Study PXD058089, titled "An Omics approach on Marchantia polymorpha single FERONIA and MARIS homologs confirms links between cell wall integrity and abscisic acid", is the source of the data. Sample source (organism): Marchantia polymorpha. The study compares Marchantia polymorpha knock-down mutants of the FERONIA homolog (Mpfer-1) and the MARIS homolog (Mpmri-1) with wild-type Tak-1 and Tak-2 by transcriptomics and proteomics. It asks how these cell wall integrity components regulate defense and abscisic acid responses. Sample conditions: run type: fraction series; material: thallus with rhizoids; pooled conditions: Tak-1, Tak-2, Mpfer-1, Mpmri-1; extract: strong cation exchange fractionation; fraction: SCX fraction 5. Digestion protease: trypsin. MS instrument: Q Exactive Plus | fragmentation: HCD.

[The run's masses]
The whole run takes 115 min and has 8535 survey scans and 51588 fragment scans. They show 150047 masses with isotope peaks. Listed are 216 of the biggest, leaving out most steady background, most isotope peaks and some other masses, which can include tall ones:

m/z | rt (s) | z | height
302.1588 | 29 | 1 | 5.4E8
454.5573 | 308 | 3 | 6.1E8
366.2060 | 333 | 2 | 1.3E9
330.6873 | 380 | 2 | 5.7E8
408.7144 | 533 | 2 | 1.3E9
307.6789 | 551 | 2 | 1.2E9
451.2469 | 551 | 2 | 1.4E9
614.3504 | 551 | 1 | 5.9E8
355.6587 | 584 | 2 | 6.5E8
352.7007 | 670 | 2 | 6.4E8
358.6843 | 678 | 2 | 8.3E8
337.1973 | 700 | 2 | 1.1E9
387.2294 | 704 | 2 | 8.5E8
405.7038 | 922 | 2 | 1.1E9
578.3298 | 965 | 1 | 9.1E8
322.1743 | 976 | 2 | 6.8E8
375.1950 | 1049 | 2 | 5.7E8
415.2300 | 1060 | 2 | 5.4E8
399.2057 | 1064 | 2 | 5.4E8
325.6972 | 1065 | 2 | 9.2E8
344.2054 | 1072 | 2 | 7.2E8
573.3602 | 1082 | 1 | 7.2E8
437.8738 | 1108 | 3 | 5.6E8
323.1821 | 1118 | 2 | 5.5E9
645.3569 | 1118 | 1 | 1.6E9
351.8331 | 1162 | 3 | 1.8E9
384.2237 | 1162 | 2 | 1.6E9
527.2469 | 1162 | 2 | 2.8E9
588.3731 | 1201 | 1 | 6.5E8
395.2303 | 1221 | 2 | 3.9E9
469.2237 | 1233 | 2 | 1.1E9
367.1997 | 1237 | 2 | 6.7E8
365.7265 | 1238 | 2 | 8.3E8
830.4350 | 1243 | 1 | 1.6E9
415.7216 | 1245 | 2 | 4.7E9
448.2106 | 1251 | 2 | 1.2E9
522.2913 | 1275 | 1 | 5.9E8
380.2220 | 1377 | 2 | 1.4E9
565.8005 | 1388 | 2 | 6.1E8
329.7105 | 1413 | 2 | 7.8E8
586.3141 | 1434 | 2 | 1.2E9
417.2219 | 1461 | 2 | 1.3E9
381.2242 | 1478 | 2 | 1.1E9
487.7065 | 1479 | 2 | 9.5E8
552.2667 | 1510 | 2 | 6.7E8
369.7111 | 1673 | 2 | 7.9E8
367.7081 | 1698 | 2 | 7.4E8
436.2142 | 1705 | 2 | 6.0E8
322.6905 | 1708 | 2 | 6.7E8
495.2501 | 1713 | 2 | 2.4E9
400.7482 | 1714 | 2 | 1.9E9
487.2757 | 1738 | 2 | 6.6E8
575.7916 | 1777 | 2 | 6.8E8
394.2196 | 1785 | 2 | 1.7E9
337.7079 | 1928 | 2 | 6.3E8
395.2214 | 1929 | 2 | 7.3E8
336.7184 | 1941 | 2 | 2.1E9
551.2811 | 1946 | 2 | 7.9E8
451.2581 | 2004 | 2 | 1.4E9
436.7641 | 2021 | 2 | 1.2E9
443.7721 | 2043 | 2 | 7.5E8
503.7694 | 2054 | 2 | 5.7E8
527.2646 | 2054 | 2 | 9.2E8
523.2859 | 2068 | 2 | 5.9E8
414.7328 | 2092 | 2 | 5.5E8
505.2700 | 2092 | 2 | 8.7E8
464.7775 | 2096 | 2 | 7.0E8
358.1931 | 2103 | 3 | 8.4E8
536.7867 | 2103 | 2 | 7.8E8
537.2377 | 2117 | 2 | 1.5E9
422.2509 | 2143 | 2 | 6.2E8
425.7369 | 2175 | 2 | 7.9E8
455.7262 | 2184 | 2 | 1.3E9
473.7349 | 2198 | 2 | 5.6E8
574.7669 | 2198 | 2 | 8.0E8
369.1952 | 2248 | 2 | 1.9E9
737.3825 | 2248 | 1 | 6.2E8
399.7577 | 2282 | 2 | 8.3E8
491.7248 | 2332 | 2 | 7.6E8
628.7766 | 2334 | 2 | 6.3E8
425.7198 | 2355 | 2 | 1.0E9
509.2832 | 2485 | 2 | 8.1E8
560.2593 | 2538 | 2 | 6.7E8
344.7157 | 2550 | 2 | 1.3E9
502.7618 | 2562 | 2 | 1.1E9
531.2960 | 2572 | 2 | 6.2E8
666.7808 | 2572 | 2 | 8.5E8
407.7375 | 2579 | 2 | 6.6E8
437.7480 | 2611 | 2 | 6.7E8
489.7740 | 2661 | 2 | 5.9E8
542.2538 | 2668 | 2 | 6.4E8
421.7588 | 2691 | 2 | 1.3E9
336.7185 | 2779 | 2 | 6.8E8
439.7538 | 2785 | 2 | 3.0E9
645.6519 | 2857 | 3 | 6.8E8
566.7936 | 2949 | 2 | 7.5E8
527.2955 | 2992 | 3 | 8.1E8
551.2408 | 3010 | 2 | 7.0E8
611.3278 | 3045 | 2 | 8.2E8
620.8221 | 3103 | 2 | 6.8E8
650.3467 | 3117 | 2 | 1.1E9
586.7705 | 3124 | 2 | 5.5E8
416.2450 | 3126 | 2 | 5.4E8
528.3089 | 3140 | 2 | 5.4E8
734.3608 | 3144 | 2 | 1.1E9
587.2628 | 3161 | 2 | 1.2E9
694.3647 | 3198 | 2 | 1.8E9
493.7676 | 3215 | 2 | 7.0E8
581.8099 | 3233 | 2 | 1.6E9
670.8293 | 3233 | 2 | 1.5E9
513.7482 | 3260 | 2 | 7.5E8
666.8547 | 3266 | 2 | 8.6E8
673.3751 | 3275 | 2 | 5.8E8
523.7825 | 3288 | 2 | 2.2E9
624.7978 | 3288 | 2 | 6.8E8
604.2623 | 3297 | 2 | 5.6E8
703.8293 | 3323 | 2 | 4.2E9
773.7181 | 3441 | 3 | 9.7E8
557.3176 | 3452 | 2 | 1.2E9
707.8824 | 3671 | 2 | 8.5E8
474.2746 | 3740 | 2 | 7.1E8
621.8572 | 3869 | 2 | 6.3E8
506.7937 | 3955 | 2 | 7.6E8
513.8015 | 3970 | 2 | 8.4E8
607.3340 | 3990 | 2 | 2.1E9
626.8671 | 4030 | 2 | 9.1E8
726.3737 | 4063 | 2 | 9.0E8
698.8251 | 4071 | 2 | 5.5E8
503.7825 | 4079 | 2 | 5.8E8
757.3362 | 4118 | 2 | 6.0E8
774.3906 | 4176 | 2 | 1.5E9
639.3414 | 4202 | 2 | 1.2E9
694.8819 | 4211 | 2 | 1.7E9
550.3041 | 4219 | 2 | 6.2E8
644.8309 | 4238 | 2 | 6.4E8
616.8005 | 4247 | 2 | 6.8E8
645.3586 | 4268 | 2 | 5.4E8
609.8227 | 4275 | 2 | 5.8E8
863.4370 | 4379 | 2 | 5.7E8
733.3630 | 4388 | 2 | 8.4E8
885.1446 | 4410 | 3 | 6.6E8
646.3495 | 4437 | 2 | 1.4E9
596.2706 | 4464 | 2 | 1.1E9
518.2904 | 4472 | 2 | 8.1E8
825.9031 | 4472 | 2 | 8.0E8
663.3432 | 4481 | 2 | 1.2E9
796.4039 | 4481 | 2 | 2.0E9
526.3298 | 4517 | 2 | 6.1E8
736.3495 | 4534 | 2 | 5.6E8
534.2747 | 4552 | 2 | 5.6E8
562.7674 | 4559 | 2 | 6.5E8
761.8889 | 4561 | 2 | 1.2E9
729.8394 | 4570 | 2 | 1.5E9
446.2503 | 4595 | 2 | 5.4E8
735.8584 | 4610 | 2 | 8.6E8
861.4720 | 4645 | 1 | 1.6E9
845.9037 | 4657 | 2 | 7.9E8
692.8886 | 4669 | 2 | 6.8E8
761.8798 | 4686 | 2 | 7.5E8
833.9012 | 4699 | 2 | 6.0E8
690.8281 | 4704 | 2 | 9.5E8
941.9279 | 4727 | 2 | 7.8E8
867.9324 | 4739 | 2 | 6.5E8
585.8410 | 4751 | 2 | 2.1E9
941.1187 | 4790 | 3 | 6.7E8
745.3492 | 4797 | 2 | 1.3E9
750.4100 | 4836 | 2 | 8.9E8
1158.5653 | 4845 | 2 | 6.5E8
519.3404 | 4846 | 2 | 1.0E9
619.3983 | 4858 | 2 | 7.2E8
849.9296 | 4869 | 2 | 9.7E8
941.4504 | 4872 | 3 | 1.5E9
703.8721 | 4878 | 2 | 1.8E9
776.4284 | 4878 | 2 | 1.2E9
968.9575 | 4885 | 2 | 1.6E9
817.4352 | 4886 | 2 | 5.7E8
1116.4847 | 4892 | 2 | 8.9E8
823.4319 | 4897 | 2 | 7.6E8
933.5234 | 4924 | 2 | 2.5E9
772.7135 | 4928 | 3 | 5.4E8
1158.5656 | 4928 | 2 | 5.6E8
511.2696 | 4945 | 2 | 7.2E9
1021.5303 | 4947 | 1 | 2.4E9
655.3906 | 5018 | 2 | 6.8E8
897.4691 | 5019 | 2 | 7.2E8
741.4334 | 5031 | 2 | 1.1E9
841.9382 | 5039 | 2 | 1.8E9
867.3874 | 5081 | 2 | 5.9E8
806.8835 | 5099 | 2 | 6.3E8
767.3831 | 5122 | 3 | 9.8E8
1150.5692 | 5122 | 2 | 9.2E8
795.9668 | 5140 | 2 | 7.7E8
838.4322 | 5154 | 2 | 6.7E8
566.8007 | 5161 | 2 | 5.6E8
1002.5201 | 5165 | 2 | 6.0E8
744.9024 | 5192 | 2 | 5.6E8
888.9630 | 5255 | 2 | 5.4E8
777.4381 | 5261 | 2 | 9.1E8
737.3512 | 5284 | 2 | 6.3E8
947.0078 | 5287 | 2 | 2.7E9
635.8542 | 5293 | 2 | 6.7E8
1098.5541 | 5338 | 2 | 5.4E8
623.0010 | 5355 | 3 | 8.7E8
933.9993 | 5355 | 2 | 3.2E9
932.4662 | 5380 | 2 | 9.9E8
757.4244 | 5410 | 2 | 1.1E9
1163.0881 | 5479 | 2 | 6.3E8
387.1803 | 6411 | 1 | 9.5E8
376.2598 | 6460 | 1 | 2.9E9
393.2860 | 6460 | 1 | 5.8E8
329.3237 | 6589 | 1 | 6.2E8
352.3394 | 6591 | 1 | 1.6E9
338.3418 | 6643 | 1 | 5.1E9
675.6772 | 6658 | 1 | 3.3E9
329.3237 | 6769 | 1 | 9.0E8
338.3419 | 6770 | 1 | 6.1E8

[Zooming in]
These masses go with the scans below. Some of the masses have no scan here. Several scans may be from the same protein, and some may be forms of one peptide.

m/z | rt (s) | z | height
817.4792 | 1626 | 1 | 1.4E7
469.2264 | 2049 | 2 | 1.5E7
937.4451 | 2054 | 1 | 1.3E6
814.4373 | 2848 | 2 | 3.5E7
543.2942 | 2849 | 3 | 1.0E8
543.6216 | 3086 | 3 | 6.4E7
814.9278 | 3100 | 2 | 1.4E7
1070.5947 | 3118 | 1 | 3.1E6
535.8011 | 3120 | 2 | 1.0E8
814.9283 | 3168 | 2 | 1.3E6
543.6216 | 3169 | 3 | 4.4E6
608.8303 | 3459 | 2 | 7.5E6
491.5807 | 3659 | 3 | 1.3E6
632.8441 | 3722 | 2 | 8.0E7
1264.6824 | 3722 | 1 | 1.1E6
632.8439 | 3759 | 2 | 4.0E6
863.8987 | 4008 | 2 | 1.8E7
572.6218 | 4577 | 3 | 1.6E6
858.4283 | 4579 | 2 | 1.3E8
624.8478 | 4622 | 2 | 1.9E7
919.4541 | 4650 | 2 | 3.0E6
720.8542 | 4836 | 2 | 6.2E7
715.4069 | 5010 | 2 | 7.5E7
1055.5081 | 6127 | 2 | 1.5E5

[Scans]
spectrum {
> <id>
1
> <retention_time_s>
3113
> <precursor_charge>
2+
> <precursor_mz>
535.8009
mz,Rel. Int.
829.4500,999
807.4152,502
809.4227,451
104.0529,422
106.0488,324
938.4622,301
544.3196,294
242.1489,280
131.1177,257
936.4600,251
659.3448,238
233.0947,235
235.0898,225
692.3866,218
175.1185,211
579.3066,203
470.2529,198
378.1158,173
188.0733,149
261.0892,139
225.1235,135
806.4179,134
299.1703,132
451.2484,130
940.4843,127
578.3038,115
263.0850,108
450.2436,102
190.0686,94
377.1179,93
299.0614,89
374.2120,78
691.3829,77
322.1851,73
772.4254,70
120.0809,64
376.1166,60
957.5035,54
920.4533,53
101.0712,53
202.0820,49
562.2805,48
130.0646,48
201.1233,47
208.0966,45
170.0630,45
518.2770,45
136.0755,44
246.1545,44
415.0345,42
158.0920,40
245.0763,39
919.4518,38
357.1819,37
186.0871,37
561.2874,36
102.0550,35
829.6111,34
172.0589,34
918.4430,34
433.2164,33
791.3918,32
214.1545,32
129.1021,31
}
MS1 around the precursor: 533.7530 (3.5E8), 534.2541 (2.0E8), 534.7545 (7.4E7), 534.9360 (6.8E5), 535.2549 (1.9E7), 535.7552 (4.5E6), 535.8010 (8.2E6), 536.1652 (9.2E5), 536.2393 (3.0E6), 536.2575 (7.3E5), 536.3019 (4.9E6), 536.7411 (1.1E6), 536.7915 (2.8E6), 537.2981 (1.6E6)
Ranking:
1. IQGLDGIQAR (99%)
Peaks accounted for: 101.0712 (Q immonium) | 158.0920 (y1-NH3) | 175.1185 (y1) | 214.1545 (a2) | 225.1235 (b2-NH3) | 242.1489 (b2) | 246.1545 (y2) | 299.1703 (b3) | 357.1819 (y3-NH3) | 374.2120 (y3) | 470.2529 (y9-H2O^2) | 544.3196 (y5) | 659.3448 (y6) | 772.4254 (y7) | 829.4500 (y8) | 940.4843 (y9-NH3) | 957.5035 (y9)

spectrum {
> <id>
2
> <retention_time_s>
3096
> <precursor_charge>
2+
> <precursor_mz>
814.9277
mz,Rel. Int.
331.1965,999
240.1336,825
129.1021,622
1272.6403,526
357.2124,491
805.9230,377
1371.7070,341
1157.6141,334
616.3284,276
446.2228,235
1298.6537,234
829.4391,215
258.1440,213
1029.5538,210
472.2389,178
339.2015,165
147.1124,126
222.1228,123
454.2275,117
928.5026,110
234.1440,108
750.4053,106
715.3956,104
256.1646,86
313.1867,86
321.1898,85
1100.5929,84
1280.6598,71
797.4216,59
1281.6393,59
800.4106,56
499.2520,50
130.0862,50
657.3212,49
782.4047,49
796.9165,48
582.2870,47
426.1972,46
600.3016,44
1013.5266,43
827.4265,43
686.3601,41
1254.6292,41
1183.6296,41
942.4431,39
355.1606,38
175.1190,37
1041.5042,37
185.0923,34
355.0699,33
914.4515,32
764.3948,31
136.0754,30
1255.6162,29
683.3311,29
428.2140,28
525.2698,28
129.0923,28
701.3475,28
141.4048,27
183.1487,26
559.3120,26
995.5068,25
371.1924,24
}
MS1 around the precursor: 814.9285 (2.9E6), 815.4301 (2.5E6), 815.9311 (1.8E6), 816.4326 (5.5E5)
Ranking:
1. EKVN[Deamidated]GATVNVGIDPSK (99%)
Peaks accounted for: 129.1021 (y1-H2O) | 130.0862 (y1-NH3) | 147.1124 (y1) | 185.0923 (internal-PS) | 234.1440 (y2) | 240.1336 (b2-H2O) | 258.1440 (b2) | 313.1867 (y3-H2O) | 331.1965 (y3) | 339.2015 (b3-H2O) | 357.2124 (b3) | 428.2140 (y4-H2O) | 446.2228 (y4) | 454.2275 (b4-H2O) | 472.2389 (b4) | 559.3120 (y5) | 582.2870 (b6-H2O) | 600.3016 (b6) | 616.3284 (y6) | 683.3311 (b7-H2O) | 686.3601 (y14^2) | 701.3475 (b7) | 715.3956 (y7) | 750.4053 (y15^2) | 782.4047 (b8-H2O) | 800.4106 (b8) | 805.9230 (parent-H2O^2) | 829.4391 (y8) | 914.4515 (b9) | 928.5026 (y9) | 995.5068 (b10-H2O) | 1013.5266 (b10) | 1029.5538 (y10) | 1100.5929 (y11) | 1157.6141 (y12) | 1183.6296 (b12) | 1254.6292 (y13-H2O) | 1255.6162 (y13-NH3) | 1272.6403 (y13) | 1281.6393 (b13-NH3) | 1298.6537 (b13) | 1371.7070 (y14)

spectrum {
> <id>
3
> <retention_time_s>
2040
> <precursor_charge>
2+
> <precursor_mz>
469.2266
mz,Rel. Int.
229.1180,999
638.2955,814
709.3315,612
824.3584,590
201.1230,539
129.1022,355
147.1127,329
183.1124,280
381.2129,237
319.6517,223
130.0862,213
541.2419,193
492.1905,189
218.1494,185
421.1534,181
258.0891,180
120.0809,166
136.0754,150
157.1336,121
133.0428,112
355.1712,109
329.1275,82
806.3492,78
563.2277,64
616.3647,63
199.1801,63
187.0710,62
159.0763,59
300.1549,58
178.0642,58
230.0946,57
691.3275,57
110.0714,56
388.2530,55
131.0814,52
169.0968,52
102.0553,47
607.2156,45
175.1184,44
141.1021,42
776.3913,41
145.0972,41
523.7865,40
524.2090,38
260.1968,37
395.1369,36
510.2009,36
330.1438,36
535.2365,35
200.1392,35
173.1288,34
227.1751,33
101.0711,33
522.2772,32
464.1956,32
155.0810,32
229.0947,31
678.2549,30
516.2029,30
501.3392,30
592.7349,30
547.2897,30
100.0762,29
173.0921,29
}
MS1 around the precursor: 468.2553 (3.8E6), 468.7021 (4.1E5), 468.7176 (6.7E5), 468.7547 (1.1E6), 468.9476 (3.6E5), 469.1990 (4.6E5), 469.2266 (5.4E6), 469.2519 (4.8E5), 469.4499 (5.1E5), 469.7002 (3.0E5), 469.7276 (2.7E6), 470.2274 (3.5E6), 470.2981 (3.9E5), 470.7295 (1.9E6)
Ranking:
1. LDAPC[Carbamidomethyl]YAK (99%)
Peaks accounted for: 129.1022 (y1-H2O) | 130.0862 (y1-NH3) | 133.0428 (C(cam) immonium) | 136.0754 (Y immonium) | 141.1021 (internal-AP-CO) | 147.1127 (y1) | 159.0763 (internal-DA-CO) | 169.0968 (internal-AP) | 187.0710 (internal-DA) | 200.1392 (y2-H2O) | 201.1230 (a2) | 218.1494 (y2) | 229.1180 (b2) | 230.0946 (internal-PC[Carbamidomethyl]-CO) | 258.0891 (internal-PC[Carbamidomethyl]) | 300.1549 (b3) | 319.6517 (y5^2) | 329.1275 (internal-APC[Carbamidomethyl]) | 355.1712 (y6^2) | 381.2129 (y3) | 395.1369 (internal-C[Carbamidomethyl]YA) | 421.1534 (internal-PC[Carbamidomethyl]Y) | 492.1905 (internal-APC[Carbamidomethyl]Y) | 541.2419 (y4) | 638.2955 (y5) | 709.3315 (y6) | 806.3492 (y7-H2O) | 824.3584 (y7)

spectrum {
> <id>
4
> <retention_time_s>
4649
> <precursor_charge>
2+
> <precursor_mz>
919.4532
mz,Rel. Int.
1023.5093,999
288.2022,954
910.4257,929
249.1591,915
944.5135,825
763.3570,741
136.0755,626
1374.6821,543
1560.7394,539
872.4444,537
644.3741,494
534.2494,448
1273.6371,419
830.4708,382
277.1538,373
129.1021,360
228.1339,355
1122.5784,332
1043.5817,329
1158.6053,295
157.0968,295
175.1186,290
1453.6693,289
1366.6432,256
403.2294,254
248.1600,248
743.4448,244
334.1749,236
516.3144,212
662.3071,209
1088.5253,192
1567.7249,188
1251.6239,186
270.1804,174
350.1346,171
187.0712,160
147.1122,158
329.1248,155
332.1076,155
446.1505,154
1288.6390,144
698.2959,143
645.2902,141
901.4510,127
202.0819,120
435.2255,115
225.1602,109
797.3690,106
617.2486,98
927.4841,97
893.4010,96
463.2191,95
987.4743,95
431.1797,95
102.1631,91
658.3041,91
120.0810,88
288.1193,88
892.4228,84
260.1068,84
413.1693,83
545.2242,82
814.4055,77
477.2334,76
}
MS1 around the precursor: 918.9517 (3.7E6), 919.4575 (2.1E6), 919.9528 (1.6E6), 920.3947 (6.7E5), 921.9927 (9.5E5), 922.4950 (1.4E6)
Ranking:
1. GVLNSDEVLFTQGNDTK picked at isotope +1 (99%)
Peaks accounted for: 120.0810 (F immonium) | 129.1021 (a2) | 147.1122 (y1) | 157.0968 (b2) | 248.1600 (y2) | 270.1804 (b3) | 332.1076 (internal-SDE) | 431.1797 (internal-SDEV) | 446.1505 (internal-NSDE) | 477.2334 (y4) | 534.2494 (y5) | 645.2902 (y6-NH3) | 662.3071 (y6) | 698.2959 (b7-NH3) | 763.3570 (y7) | 797.3690 (b8-NH3) | 814.4055 (b8) | 892.4228 (y8-H2O) | 893.4010 (y8-NH3) | 910.4257 (y8) | 927.4841 (b9) | 1023.5093 (y9) | 1122.5784 (y10) | 1251.6239 (y11) | 1366.6432 (y12) | 1453.6693 (y13) | 1567.7249 (y14)

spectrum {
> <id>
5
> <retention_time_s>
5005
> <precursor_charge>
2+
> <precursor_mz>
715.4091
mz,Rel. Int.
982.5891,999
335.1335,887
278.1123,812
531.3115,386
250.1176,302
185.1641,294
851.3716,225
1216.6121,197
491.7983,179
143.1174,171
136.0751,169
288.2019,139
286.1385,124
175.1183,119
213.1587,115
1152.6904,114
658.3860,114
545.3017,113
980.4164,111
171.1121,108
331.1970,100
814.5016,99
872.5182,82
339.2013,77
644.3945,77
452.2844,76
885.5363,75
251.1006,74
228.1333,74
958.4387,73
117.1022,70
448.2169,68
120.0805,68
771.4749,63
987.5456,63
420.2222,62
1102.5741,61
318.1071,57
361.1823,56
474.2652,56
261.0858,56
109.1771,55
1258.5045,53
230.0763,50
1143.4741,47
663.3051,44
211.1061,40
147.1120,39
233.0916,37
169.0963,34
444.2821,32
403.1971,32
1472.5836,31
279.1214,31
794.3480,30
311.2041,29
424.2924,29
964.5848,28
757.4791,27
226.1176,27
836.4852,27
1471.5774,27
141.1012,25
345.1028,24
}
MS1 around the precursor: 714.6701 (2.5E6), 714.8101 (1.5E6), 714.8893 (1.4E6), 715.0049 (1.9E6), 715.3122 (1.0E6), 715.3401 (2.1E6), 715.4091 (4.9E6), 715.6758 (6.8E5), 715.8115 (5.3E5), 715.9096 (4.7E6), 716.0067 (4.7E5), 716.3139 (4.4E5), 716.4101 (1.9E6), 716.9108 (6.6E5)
Ranking:
1. NYGLPAGLLPSTVK (99%)
Peaks accounted for: 136.0751 (Y immonium) | 141.1012 (internal-PA-CO) | 143.1174 (internal-GL-CO) | 147.1120 (y1) | 169.0963 (internal-PA) | 171.1121 (internal-GL) | 226.1176 (internal-PAG) | 250.1176 (a2) | 261.0858 (b2-NH3) | 278.1123 (b2) | 286.1385 (internal-PST) | 318.1071 (b3-NH3) | 335.1335 (b3) | 339.2013 (internal-GLPA) | 420.2222 (a4) | 448.2169 (b4) | 452.2844 (internal-PAGLL) | 491.7983 (y10^2) | 531.3115 (y5) | 644.3945 (y6) | 658.3860 (y13^2) | 757.4791 (y7) | 814.5016 (y8) | 885.5363 (y9) | 964.5848 (y10-H2O) | 982.5891 (y10) | 1152.6904 (y12)

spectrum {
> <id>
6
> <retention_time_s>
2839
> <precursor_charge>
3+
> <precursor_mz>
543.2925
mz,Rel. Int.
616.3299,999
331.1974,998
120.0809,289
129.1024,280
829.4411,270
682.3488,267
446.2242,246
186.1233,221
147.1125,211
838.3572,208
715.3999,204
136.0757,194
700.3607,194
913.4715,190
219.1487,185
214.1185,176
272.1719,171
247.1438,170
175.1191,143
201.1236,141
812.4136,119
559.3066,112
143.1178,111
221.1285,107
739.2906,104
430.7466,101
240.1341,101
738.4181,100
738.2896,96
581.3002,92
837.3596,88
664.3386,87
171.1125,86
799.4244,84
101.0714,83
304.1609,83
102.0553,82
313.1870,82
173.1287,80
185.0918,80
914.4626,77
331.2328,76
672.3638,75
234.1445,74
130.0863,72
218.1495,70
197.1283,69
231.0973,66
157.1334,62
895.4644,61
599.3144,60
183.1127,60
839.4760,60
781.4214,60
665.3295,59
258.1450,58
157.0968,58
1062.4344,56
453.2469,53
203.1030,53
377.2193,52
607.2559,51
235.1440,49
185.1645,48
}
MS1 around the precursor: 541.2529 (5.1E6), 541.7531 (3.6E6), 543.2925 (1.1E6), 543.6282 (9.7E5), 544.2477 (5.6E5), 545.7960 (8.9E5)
Against scan 2, this peptide measures about 0.99 Da lighter. Shared peaks include that scan's y1, y2, y3, y4, y5, y6, y7 and y8. Moved by the same mass: that scan's b6 to 599.3144, b7 to 700.3607, b8 to 799.4244, b9 to 913.4715.
Ranking:
1. EKVNGATVNVGIDPSK (99%)
Peaks accounted for: 102.0553 (a1) | 129.1024 (y1-H2O) | 130.0863 (y1-NH3) | 143.1178 (internal-GI-CO) | 147.1125 (y1) | 157.0968 (y3-H2O^2) | 171.1125 (internal-GI) | 173.1287 (internal-TV-CO) | 183.1127 (internal-TV-H2O) | 185.0918 (internal-PS) | 186.1233 (internal-VN-CO) | 201.1236 (internal-TV) | 214.1185 (internal-VN) | 234.1445 (y2) | 240.1341 (b2-H2O) | 258.1450 (b2) | 313.1870 (y3-H2O) | 331.1974 (y3) | 446.2242 (y4) | 453.2469 (b4-H2O) | 559.3066 (y5) | 581.3002 (b6-H2O) | 599.3144 (b6) | 616.3299 (y6) | 672.3638 (a7) | 682.3488 (b7-H2O) | 700.3607 (b7) | 715.3999 (y7) | 781.4214 (b8-H2O) | 799.4244 (b8) | 812.4136 (y8-NH3) | 829.4411 (y8) | 895.4644 (b9-H2O) | 913.4715 (b9)

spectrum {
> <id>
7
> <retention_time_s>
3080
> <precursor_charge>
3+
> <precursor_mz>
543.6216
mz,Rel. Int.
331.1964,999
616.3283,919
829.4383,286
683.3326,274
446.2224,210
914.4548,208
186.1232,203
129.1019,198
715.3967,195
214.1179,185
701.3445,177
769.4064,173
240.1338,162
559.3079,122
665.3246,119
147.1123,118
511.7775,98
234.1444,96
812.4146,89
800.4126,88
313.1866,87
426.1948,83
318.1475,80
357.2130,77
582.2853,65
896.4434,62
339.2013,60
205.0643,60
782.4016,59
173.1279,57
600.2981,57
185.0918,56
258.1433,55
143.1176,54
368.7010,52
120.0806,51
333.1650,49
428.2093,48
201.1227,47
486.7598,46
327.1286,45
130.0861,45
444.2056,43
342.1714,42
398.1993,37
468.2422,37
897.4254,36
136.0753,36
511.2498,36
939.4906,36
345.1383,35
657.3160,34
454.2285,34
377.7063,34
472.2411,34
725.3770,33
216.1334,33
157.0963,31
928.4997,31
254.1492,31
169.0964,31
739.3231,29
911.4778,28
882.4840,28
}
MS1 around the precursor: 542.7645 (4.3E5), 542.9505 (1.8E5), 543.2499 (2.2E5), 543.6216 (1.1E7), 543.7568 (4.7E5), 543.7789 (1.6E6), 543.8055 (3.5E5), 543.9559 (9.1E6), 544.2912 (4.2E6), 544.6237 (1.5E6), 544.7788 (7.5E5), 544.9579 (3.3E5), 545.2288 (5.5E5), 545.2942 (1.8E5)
Same neutral mass as scan 2, in a different charge state and at about the same time. Recurring here: scan 2's y2, y3, y4, y5, y6, y7, y8 and y9.
Ranking:
1. EKVN[Deamidated]GATVNVGIDPSK (99%)
Peaks accounted for: 129.1019 (y1-H2O) | 130.0861 (y1-NH3) | 147.1123 (y1) | 157.0963 (y3-H2O^2) | 173.1279 (internal-TV-CO) | 185.0918 (internal-PS) | 186.1232 (internal-VN-CO) | 201.1227 (internal-TV) | 214.1179 (internal-VN) | 216.1334 (y2-H2O) | 234.1444 (y2) | 240.1338 (b2-H2O) | 258.1433 (b2) | 313.1866 (y3-H2O) | 331.1964 (y3) | 339.2013 (b3-H2O) | 342.1714 (b7-H2O^2) | 345.1383 (internal-N[Deamidated]GAT) | 357.2130 (b3) | 428.2093 (y4-H2O) | 446.2224 (y4) | 454.2285 (b4-H2O) | 472.2411 (b4) | 511.2498 (b5-H2O) | 559.3079 (y5) | 582.2853 (b6-H2O) | 600.2981 (b6) | 616.3283 (y6) | 683.3326 (b7-H2O) | 701.3445 (b7) | 715.3967 (y7) | 782.4016 (b8-H2O) | 800.4126 (b8) | 812.4146 (y8-NH3) | 829.4383 (y8) | 896.4434 (b9-H2O) | 897.4254 (b9-NH3) | 911.4778 (y9-NH3) | 914.4548 (b9) | 928.4997 (y9)

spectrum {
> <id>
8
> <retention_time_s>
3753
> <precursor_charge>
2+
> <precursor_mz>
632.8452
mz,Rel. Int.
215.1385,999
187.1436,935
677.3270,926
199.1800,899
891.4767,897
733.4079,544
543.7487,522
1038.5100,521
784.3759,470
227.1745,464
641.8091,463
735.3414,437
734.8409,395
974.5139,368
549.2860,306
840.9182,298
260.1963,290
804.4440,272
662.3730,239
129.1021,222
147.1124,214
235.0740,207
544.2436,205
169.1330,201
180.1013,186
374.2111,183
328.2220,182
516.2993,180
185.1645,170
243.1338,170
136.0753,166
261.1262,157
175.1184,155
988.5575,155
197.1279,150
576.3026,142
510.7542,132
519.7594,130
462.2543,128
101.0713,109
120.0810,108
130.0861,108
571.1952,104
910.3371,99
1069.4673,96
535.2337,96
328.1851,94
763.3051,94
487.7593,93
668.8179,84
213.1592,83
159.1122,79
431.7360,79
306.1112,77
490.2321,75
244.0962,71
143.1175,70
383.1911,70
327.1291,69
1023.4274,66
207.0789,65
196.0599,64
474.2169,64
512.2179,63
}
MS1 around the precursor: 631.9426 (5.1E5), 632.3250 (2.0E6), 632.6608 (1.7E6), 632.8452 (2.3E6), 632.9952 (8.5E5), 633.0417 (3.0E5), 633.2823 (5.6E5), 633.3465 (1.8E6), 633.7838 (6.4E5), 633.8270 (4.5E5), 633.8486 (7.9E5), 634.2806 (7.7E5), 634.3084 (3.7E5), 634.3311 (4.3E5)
Ranking:
1. ILM[Oxidation]SAALSSDLK (99%)
Peaks accounted for: 129.1021 (y1-H2O) | 130.0861 (y1-NH3) | 147.1124 (y1) | 199.1800 (a2) | 227.1745 (b2) | 260.1963 (y2) | 306.1112 (internal-M[Oxidation]SA) | 374.2111 (b3) | 462.2543 (y4) | 487.7593 (y10-CH4SO^2) | 510.7542 (y10-H2O^2) | 519.7594 (y10^2) | 549.2860 (y5) | 576.3026 (y11^2) | 662.3730 (y6) | 733.4079 (y7) | 804.4440 (y8) | 891.4767 (y9) | 974.5139 (y10-CH4SO) | 1038.5100 (y10)

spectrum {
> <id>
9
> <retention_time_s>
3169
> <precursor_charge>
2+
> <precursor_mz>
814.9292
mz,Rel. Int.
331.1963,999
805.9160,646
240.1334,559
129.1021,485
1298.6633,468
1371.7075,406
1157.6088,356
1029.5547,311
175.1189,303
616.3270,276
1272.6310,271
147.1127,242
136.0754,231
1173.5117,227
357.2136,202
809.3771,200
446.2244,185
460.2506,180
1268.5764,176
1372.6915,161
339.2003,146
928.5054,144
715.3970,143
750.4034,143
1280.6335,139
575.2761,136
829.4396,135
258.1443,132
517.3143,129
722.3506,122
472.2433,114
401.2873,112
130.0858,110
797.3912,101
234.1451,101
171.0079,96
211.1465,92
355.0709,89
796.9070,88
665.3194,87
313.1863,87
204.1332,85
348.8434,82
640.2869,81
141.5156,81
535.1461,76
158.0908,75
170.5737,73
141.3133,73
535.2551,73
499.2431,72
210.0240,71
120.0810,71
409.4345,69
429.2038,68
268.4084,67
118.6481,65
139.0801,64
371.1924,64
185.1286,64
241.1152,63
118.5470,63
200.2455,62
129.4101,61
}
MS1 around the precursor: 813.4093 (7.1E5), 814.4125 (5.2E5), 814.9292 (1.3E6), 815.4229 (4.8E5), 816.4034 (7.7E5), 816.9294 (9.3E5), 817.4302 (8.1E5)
The same neutral mass as scan 7, at another charge. Shared peaks include scan 7's y1, y2, y3, y4, y6, y7, y8 and y9.
Ranking:
1. EKVN[Deamidated]GATVNVGIDPSK (99%)
Peaks accounted for: 129.1021 (y1-H2O) | 130.0858 (y1-NH3) | 147.1127 (y1) | 234.1451 (y2) | 240.1334 (b2-H2O) | 241.1152 (b2-NH3) | 258.1443 (b2) | 313.1863 (y3-H2O) | 331.1963 (y3) | 339.2003 (b3-H2O) | 357.2136 (b3) | 429.2038 (y4-NH3) | 446.2244 (y4) | 472.2433 (b4) | 616.3270 (y6) | 715.3970 (y7) | 750.4034 (y15^2) | 805.9160 (parent-H2O^2) | 829.4396 (y8) | 928.5054 (y9) | 1029.5547 (y10) | 1157.6088 (y12) | 1272.6310 (y13) | 1280.6335 (b13-H2O) | 1298.6633 (b13) | 1371.7075 (y14)

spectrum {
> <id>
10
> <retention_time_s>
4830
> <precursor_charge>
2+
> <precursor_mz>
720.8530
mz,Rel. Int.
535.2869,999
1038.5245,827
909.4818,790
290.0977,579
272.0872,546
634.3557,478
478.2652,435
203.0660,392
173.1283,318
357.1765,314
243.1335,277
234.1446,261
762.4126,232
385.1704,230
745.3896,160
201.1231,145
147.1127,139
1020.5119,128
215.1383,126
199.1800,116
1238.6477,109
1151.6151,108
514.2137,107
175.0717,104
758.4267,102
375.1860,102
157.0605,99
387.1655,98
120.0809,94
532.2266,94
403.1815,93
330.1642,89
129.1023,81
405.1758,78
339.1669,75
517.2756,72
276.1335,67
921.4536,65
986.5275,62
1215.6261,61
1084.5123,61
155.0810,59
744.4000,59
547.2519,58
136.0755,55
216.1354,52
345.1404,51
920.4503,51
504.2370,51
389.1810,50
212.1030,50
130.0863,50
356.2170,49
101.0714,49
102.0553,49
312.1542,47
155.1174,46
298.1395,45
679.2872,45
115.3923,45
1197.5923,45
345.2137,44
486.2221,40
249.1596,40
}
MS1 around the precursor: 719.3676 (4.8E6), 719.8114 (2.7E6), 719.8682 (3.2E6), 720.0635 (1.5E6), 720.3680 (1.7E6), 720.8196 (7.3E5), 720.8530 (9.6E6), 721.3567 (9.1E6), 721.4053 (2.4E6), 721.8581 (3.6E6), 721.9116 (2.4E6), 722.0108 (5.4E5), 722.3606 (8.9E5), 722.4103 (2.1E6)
Ranking:
1. SDSIEFQVGPFSK (99%)
Peaks accounted for: 101.0714 (Q immonium) | 102.0553 (E immonium) | 120.0809 (F immonium) | 129.1023 (y1-H2O) | 130.0863 (y1-NH3) | 147.1127 (y1) | 155.0810 (internal-GP) | 173.1283 (internal-SI-CO) | 175.0717 (a2) | 201.1231 (internal-SI) | 203.0660 (b2) | 215.1383 (internal-IE-CO) | 216.1354 (y2-H2O) | 234.1446 (y2) | 243.1335 (internal-IE) | 272.0872 (b3-H2O) | 276.1335 (internal-FQ) | 290.0977 (b3) | 312.1542 (internal-SIE-H2O) | 330.1642 (internal-SIE) | 375.1860 (a4) | 385.1704 (b4-H2O) | 387.1655 (internal-EFQ-H2O) | 389.1810 (internal-GPFS) | 403.1815 (b4) | 405.1758 (internal-EFQ) | 478.2652 (y4) | 514.2137 (b5-H2O) | 517.2756 (y5-H2O) | 532.2266 (b5) | 535.2869 (y5) | 634.3557 (y6) | 679.2872 (b6) | 744.4000 (y7-H2O) | 745.3896 (y7-NH3) | 762.4126 (y7) | 909.4818 (y8) | 1020.5119 (y9-H2O) | 1038.5245 (y9) | 1151.6151 (y10) | 1238.6477 (y11)

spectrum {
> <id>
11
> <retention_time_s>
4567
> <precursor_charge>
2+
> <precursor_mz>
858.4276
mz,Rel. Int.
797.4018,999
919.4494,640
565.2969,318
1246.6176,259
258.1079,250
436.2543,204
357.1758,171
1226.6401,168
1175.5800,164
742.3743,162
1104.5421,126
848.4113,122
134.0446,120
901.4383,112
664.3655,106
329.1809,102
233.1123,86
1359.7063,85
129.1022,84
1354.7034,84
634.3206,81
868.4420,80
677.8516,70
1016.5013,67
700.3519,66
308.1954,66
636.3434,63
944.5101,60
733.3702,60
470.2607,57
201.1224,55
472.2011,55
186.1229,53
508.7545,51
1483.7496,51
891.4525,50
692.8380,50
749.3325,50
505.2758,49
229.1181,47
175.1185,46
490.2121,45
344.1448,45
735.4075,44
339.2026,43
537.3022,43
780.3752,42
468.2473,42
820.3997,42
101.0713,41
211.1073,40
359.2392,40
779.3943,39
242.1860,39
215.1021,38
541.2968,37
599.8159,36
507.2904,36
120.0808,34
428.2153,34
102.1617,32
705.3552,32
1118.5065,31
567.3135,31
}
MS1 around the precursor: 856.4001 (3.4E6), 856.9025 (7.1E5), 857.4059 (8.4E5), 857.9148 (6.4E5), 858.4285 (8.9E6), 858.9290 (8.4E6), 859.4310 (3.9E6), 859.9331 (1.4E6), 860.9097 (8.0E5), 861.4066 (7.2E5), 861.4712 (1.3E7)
Ranking:
1. GKFTAEDVAPPLQEVD (99%)
Peaks accounted for: 101.0713 (Q immonium) | 120.0808 (F immonium) | 134.0446 (y1) | 186.1229 (b2) | 201.1224 (internal-EV-CO) | 211.1073 (internal-EV-H2O) | 215.1021 (y2-H2O) | 229.1181 (internal-EV) | 233.1123 (y2) | 308.1954 (internal-PPL) | 339.2026 (internal-PLQ) | 344.1448 (y3-H2O) | 436.2543 (internal-PPLQ) | 468.2473 (internal-PLQE) | 472.2011 (y4-H2O) | 490.2121 (y4) | 505.2758 (b5) | 508.7545 (b10^2) | 565.2969 (internal-PPLQE) | 567.3135 (internal-PLQEV) | 634.3206 (b6) | 664.3655 (internal-PPLQEV) | 677.8516 (b13^2) | 700.3519 (y6) | 733.3702 (b14-H2O^2) | 742.3743 (b14^2) | 779.3943 (y7-H2O) | 780.3752 (y7-NH3) | 797.4018 (y7) | 848.4113 (b8) | 868.4420 (y8) | 891.4525 (a9) | 901.4383 (b9-H2O) | 919.4494 (b9) | 1016.5013 (b10) | 1226.6401 (b12) | 1354.7034 (b13) | 1483.7496 (b14)
Another precursor seems to contribute: AADVIAAC[Carbamidomethyl]NTAAEVALR (2+, m/z 858.44): 175.1185 (y1) | 258.1079 (b3) | 357.1758 (b4) | 359.2392 (y3) | 470.2607 (b5) | 541.2968 (b6) | 944.5101 (y9) | 1104.5421 (y10) | 1175.5800 (y11) | 1246.6176 (y12) | 1359.7063 (y13)

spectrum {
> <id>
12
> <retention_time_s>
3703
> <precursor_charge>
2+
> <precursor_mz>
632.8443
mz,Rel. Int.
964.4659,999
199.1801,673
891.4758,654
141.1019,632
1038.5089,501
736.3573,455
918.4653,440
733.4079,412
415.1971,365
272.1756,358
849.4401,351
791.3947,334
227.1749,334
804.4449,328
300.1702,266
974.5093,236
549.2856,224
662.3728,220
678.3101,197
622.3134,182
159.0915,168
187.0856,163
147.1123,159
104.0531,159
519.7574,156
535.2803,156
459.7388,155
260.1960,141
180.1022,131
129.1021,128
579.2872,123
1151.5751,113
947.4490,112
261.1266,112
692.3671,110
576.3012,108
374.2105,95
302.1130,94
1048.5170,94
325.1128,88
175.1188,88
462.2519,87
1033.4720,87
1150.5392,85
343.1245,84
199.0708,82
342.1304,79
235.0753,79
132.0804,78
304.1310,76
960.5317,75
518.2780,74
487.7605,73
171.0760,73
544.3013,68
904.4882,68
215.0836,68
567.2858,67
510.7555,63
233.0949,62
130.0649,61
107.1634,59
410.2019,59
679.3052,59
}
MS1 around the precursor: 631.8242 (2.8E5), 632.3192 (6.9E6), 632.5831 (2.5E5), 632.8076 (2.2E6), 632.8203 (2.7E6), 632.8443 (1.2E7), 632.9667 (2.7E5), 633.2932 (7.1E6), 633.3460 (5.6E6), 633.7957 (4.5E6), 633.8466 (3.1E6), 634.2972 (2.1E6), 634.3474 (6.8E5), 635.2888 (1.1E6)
Same precursor as scan 8. Recurring here: that scan's y5, y6, y7, y8, y9, y10, y10^2 and y11^2.
Ranking:
1. ILM[Oxidation]SAALSSDLK (99%)
Peaks accounted for: 104.0531 (M immonium) | 129.1021 (y1-H2O) | 147.1123 (y1) | 199.1801 (a2) | 227.1749 (b2) | 260.1960 (y2) | 374.2105 (b3) | 462.2519 (y4) | 487.7605 (y10-CH4SO^2) | 510.7555 (y10-H2O^2) | 519.7574 (y10^2) | 544.3013 (y11-CH4SO^2) | 549.2856 (y5) | 576.3012 (y11^2) | 662.3728 (y6) | 733.4079 (y7) | 804.4449 (y8) | 891.4758 (y9) | 974.5093 (y10-CH4SO) | 1038.5089 (y10)

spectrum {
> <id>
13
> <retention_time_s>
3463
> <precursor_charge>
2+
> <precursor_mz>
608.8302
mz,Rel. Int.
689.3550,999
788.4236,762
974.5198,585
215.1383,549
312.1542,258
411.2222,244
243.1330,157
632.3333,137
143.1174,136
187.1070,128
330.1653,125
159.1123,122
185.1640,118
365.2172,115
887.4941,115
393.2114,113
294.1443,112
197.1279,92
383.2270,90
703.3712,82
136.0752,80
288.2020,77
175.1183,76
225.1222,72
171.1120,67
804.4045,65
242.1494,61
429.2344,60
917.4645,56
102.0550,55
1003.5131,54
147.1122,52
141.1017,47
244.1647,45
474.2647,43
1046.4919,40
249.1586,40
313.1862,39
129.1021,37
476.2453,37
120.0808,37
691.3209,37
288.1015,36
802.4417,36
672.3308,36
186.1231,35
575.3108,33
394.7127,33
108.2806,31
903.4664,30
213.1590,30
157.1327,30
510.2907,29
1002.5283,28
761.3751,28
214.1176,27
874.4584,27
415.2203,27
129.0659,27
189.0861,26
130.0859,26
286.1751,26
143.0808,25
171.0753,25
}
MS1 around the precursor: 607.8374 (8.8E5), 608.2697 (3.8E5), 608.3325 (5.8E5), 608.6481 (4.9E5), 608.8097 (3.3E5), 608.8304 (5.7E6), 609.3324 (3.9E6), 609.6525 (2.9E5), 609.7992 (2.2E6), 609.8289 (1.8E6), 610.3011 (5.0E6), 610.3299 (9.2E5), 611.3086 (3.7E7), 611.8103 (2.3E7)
Ranking:
1. EISVVGGTGELR (99%)
Peaks accounted for: 102.0550 (a1) | 159.1123 (internal-SV-CO) | 175.1183 (y1) | 187.1070 (internal-SV) | 214.1176 (internal-VGG) | 215.1383 (a2) | 225.1222 (b2-H2O) | 243.1330 (b2) | 286.1751 (internal-SVV) | 288.2020 (y2) | 312.1542 (b3-H2O) | 313.1862 (internal-VVGG) | 330.1653 (b3) | 394.7127 (y8^2) | 411.2222 (b4-H2O) | 429.2344 (b4) | 474.2647 (y4) | 510.2907 (b5-H2O) | 575.3108 (y5) | 632.3333 (y6) | 672.3308 (y7-NH3) | 689.3550 (y7) | 788.4236 (y8) | 887.4941 (y9) | 974.5198 (y10)

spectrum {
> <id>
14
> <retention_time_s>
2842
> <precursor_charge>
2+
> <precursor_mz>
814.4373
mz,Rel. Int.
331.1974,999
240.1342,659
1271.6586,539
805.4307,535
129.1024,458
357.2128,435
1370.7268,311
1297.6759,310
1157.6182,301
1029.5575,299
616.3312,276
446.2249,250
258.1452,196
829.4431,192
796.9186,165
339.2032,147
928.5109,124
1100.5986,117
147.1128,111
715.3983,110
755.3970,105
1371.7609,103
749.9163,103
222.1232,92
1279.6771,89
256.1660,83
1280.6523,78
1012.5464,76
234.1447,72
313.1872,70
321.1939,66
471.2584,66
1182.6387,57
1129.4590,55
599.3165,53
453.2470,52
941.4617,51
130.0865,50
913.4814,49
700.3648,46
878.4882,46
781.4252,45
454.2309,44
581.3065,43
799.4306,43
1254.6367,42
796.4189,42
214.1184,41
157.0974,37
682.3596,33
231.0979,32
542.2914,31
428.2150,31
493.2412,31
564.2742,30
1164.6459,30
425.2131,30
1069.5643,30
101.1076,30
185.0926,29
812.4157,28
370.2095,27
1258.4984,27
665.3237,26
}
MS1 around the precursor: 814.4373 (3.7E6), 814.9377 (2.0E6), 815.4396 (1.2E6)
The same neutral mass as scan 6, in a different charge state and at about the same time. Shared peaks include that scan's b9, y1, y2, y3, y4, y6, y7 and y8.
Ranking:
1. EKVNGATVNVGIDPSK (99%)
Peaks accounted for: 101.1076 (K immonium) | 129.1024 (y1-H2O) | 130.0865 (y1-NH3) | 147.1128 (y1) | 157.0974 (internal-VG) | 185.0926 (internal-PS) | 214.1184 (internal-VN) | 234.1447 (y2) | 240.1342 (b2-H2O) | 258.1452 (b2) | 313.1872 (y3-H2O) | 331.1974 (y3) | 339.2032 (b3-H2O) | 357.2128 (b3) | 370.2095 (internal-VNVG) | 428.2150 (y4-H2O) | 446.2249 (y4) | 453.2470 (b4-H2O) | 454.2309 (b4-NH3) | 471.2584 (b4) | 581.3065 (b6-H2O) | 599.3165 (b6) | 616.3312 (y6) | 700.3648 (b7) | 715.3983 (y7) | 749.9163 (y15^2) | 781.4252 (b8-H2O) | 799.4306 (b8) | 805.4307 (parent-H2O^2) | 812.4157 (y8-NH3) | 829.4431 (y8) | 913.4814 (b9) | 928.5109 (y9) | 1012.5464 (b10) | 1029.5575 (y10) | 1069.5643 (b11) | 1100.5986 (y11) | 1157.6182 (y12) | 1164.6459 (b12-H2O) | 1182.6387 (b12) | 1254.6367 (y13-NH3) | 1271.6586 (y13) | 1280.6523 (b13-NH3) | 1297.6759 (b13) | 1370.7268 (y14)

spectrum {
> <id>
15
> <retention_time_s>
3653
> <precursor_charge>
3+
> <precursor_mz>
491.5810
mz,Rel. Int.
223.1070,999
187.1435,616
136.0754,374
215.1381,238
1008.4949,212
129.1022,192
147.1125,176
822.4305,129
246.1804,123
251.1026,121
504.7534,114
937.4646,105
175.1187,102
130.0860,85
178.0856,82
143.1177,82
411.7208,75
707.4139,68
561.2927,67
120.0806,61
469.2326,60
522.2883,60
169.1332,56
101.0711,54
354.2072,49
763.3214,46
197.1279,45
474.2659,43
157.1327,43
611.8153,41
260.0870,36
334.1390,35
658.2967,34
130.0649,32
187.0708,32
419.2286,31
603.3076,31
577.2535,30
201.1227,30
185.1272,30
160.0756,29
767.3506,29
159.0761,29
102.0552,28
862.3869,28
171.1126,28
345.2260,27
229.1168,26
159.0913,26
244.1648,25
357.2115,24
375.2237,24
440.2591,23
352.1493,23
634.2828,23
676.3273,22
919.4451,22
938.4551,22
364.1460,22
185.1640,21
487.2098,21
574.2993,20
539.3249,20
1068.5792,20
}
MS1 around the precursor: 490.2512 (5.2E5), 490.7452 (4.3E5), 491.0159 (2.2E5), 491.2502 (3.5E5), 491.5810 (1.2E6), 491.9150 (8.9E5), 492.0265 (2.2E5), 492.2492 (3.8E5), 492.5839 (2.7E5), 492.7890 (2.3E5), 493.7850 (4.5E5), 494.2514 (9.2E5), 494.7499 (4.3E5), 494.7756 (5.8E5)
Ranking:
1. SYTLADN[Deamidated]GKFEVK (99%)
Peaks accounted for: 102.0552 (E immonium) | 120.0806 (F immonium) | 129.1022 (y1-H2O) | 130.0860 (y1-NH3) | 136.0754 (Y immonium) | 147.1125 (y1) | 157.1327 (internal-LA-CO) | 159.0761 (internal-AD-CO) | 185.1272 (internal-LA) | 187.0708 (internal-AD) | 187.1435 (internal-TL-CO) | 197.1279 (internal-TL-H2O) | 201.1227 (internal-EV-CO) | 215.1381 (internal-TL) | 223.1070 (a2) | 229.1168 (internal-EV) | 246.1804 (y2) | 251.1026 (b2) | 334.1390 (b3-H2O) | 352.1493 (b3) | 354.2072 (y6^2) | 357.2115 (y3-H2O) | 375.2237 (y3) | 411.7208 (y7^2) | 469.2326 (y8^2) | 504.7534 (y9^2) | 522.2883 (y4) | 561.2927 (y10^2) | 603.3076 (y11-NH3^2) | 611.8153 (y11^2) | 707.4139 (y6) | 822.4305 (y7) | 919.4451 (y8-H2O) | 937.4646 (y8) | 1008.4949 (y9)

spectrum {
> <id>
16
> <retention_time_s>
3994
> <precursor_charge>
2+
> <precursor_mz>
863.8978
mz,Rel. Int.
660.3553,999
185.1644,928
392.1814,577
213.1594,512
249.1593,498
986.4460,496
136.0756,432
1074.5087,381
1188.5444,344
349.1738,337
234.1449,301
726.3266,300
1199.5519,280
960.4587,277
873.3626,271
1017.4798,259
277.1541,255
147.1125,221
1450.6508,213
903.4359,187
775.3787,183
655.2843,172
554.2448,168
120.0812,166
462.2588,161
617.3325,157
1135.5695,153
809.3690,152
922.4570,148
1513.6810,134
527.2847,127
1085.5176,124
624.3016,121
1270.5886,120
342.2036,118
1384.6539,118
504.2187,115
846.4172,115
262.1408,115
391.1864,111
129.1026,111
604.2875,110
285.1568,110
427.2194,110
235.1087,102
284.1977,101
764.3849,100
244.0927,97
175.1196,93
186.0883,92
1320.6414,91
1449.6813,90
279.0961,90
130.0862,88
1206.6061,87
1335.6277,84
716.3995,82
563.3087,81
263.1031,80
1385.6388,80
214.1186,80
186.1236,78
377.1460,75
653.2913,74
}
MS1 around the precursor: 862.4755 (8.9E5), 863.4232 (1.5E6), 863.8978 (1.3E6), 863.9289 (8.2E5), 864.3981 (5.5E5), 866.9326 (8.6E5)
Ranking:
1. LYDFNGGGGADPTIDSK (99%)
Peaks accounted for: 120.0812 (F immonium) | 129.1026 (y1-H2O) | 130.0862 (y1-NH3) | 136.0756 (Y immonium) | 147.1125 (y1) | 186.0883 (internal-GGA) | 234.1449 (y2) | 235.1087 (internal-DF-CO) | 244.0927 (internal-GAD) | 249.1593 (a2) | 263.1031 (internal-DF) | 277.1541 (b2) | 279.0961 (internal-YD) | 349.1738 (y3) | 377.1460 (internal-DFN) | 392.1814 (b3) | 427.2194 (internal-DPTI) | 462.2588 (y4) | 563.3087 (y5) | 653.2913 (b5) | 660.3553 (y6) | 775.3787 (y7) | 846.4172 (y8) | 903.4359 (y9) | 960.4587 (y10) | 1017.4798 (y11) | 1074.5087 (y12) | 1188.5444 (y13) | 1335.6277 (y14) | 1450.6508 (y15)
Another precursor seems to contribute: VIENANVIM[Oxidation]ATYEDK (2+, m/z 863.42): 213.1594 (b2) | 262.1408 (y2) | 342.2036 (b3) | 527.2847 (b5) | 554.2448 (y4) | 726.3266 (y6) | 873.3626 (y7) | 986.4460 (y8) | 1085.5176 (y9) | 1199.5519 (y10) | 1270.5886 (y11) | 1513.6810 (y13)

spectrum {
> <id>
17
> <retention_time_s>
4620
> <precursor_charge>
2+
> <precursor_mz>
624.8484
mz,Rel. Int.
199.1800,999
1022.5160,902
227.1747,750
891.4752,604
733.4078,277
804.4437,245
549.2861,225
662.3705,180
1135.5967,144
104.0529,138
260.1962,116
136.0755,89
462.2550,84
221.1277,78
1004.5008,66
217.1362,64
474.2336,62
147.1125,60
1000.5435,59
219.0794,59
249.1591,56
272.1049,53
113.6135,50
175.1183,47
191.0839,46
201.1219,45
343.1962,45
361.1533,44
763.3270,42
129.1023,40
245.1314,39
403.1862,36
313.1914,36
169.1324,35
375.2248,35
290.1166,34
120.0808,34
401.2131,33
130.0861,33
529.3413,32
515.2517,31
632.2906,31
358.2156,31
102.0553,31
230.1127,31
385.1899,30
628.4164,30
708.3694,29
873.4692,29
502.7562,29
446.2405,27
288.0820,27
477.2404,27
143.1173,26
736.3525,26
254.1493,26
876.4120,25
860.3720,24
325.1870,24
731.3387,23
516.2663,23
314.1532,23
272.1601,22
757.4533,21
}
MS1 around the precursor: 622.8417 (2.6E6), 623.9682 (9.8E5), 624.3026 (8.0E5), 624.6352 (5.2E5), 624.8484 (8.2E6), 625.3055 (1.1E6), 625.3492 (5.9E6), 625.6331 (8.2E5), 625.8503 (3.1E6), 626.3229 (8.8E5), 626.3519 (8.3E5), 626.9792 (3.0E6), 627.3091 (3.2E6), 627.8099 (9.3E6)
Against scan 12, this peptide measures about 15.99 Da lighter. The peaks in common include that scan's y1, y2, y4, y5, y6, y7, y8 and y9. Moved by the same mass: scan 12's b3 to 358.2156, y10 to 1022.5160.
Ranking:
1. ILMSAALSSDLK (99%)
Peaks accounted for: 104.0529 (M immonium) | 129.1023 (y1-H2O) | 130.0861 (y1-NH3) | 147.1125 (y1) | 191.0839 (internal-MS-CO) | 199.1800 (a2) | 201.1219 (internal-LS) | 217.1362 (internal-LM-CO) | 219.0794 (internal-MS) | 227.1747 (b2) | 230.1127 (internal-SAA) | 245.1314 (internal-LM) | 254.1493 (internal-ALS-H2O) | 260.1962 (y2) | 272.1049 (internal-MSA-H2O) | 272.1601 (internal-ALS) | 290.1166 (internal-MSA) | 343.1962 (internal-SAAL) | 358.2156 (b3) | 361.1533 (internal-MSAA) | 375.2248 (y3) | 446.2405 (y9^2) | 462.2550 (y4) | 502.7562 (y10-H2O^2) | 549.2861 (y5) | 662.3705 (y6) | 733.4078 (y7) | 804.4437 (y8) | 873.4692 (y9-H2O) | 891.4752 (y9) | 1004.5008 (y10-H2O) | 1022.5160 (y10) | 1135.5967 (y11)

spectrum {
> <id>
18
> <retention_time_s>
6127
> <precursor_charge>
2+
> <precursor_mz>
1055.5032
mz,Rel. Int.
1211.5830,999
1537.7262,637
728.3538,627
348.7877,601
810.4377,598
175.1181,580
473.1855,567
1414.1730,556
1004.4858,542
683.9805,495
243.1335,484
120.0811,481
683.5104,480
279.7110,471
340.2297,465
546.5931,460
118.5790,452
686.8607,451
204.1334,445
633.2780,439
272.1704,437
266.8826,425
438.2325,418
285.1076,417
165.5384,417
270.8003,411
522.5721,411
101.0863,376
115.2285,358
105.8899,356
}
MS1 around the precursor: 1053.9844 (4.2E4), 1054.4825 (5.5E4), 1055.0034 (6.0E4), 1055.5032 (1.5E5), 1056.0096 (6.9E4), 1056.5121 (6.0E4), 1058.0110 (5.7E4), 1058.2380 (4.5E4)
Ranking:
1. IEDDVYYSNSITGTLSFGK picked at isotope +1 (90%)
Peaks accounted for: 120.0811 (F immonium) | 204.1334 (y2) | 243.1335 (b2) | 438.2325 (y4) | 473.1855 (b4) | 810.4377 (y8)

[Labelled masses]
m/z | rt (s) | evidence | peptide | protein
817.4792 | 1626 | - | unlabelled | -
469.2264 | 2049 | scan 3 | LDAPC[Carbamidomethyl]YAK | Lipid-binding serum glycoprotein N-terminal domain-containing protein (A0A176WK58)
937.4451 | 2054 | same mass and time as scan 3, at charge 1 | LDAPC[Carbamidomethyl]YAK | Lipid-binding serum glycoprotein N-terminal domain-containing protein (A0A176WK58)
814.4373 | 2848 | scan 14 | EKVNGATVNVGIDPSK | KOW domain-containing protein (A0A176VK13)
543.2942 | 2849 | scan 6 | EKVNGATVNVGIDPSK | KOW domain-containing protein (A0A176VK13)
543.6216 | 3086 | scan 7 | EKVN[Deamidated]GATVNVGIDPSK | KOW domain-containing protein (A0A176VK13)
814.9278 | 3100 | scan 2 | EKVN[Deamidated]GATVNVGIDPSK | KOW domain-containing protein (A0A176VK13)
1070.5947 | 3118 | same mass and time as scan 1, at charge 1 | IQGLDGIQAR | Lipid-binding serum glycoprotein N-terminal domain-containing protein (A0A176WK58)
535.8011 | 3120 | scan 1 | IQGLDGIQAR | Lipid-binding serum glycoprotein N-terminal domain-containing protein (A0A176WK58)
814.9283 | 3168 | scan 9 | EKVN[Deamidated]GATVNVGIDPSK | KOW domain-containing protein (A0A176VK13)
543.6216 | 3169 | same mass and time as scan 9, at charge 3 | EKVN[Deamidated]GATVNVGIDPSK | KOW domain-containing protein (A0A176VK13)
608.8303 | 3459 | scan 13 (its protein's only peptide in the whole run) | EISVVGGTGELR | Dirigent protein (A0A176W7G0) (rests on one peptide)
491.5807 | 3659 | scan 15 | SYTLADN[Deamidated]GKFEVK | Lipid-binding serum glycoprotein N-terminal domain-containing protein (A0A176WK58)
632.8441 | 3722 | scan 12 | ILM[Oxidation]SAALSSDLK | KOW domain-containing protein (A0A176VK13)
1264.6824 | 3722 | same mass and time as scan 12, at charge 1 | ILM[Oxidation]SAALSSDLK | KOW domain-containing protein (A0A176VK13)
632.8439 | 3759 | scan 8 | ILM[Oxidation]SAALSSDLK | KOW domain-containing protein (A0A176VK13)
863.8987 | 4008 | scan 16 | LYDFNGGGGADPTIDSK | Peroxidase (A0A176WCB9)
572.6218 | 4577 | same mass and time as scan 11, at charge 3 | GKFTAEDVAPPLQEVD | KOW domain-containing protein (A0A176VK13)
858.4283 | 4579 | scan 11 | GKFTAEDVAPPLQEVD | KOW domain-containing protein (A0A176VK13)
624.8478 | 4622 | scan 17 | ILMSAALSSDLK | KOW domain-containing protein (A0A176VK13)
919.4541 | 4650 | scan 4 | GVLNSDEVLFTQGNDTK picked at isotope +1 | Peroxidase (A0A176WCB9)
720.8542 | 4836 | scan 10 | SDSIEFQVGPFSK | Lipid-binding serum glycoprotein N-terminal domain-containing protein (A0A176WK58)
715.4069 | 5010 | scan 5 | NYGLPAGLLPSTVK | Lipid-binding serum glycoprotein N-terminal domain-containing protein (A0A176WK58)
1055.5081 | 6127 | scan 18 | IEDDVYYSNSITGTLSFGK picked at isotope +1 | Lipid-binding serum glycoprotein N-terminal domain-containing protein (A0A176WK58)

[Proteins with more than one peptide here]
- Scans 1, 3, 5, 10, 15 and 18: 6 peptides of Lipid-binding serum glycoprotein N-terminal domain-containing protein (AXG93_2374s1220, A0A176WK58). These scans cover residues 32-95 and 110-122 of its 174 residues.
- Scans 2, 6, 7, 8, 9, 11, 12, 14 and 17: 3 peptides of KOW domain-containing protein (AXG93_3256s1440, A0A176VK13). These scans cover residues 85-96, 144-159 and 189-204 of its 204 residues.
- Scans 4 and 16: 2 peptides of Peroxidase (AXG93_2956s1340, A0A176WCB9). These scans cover residues 214-230 and 271-287 of its 349 residues.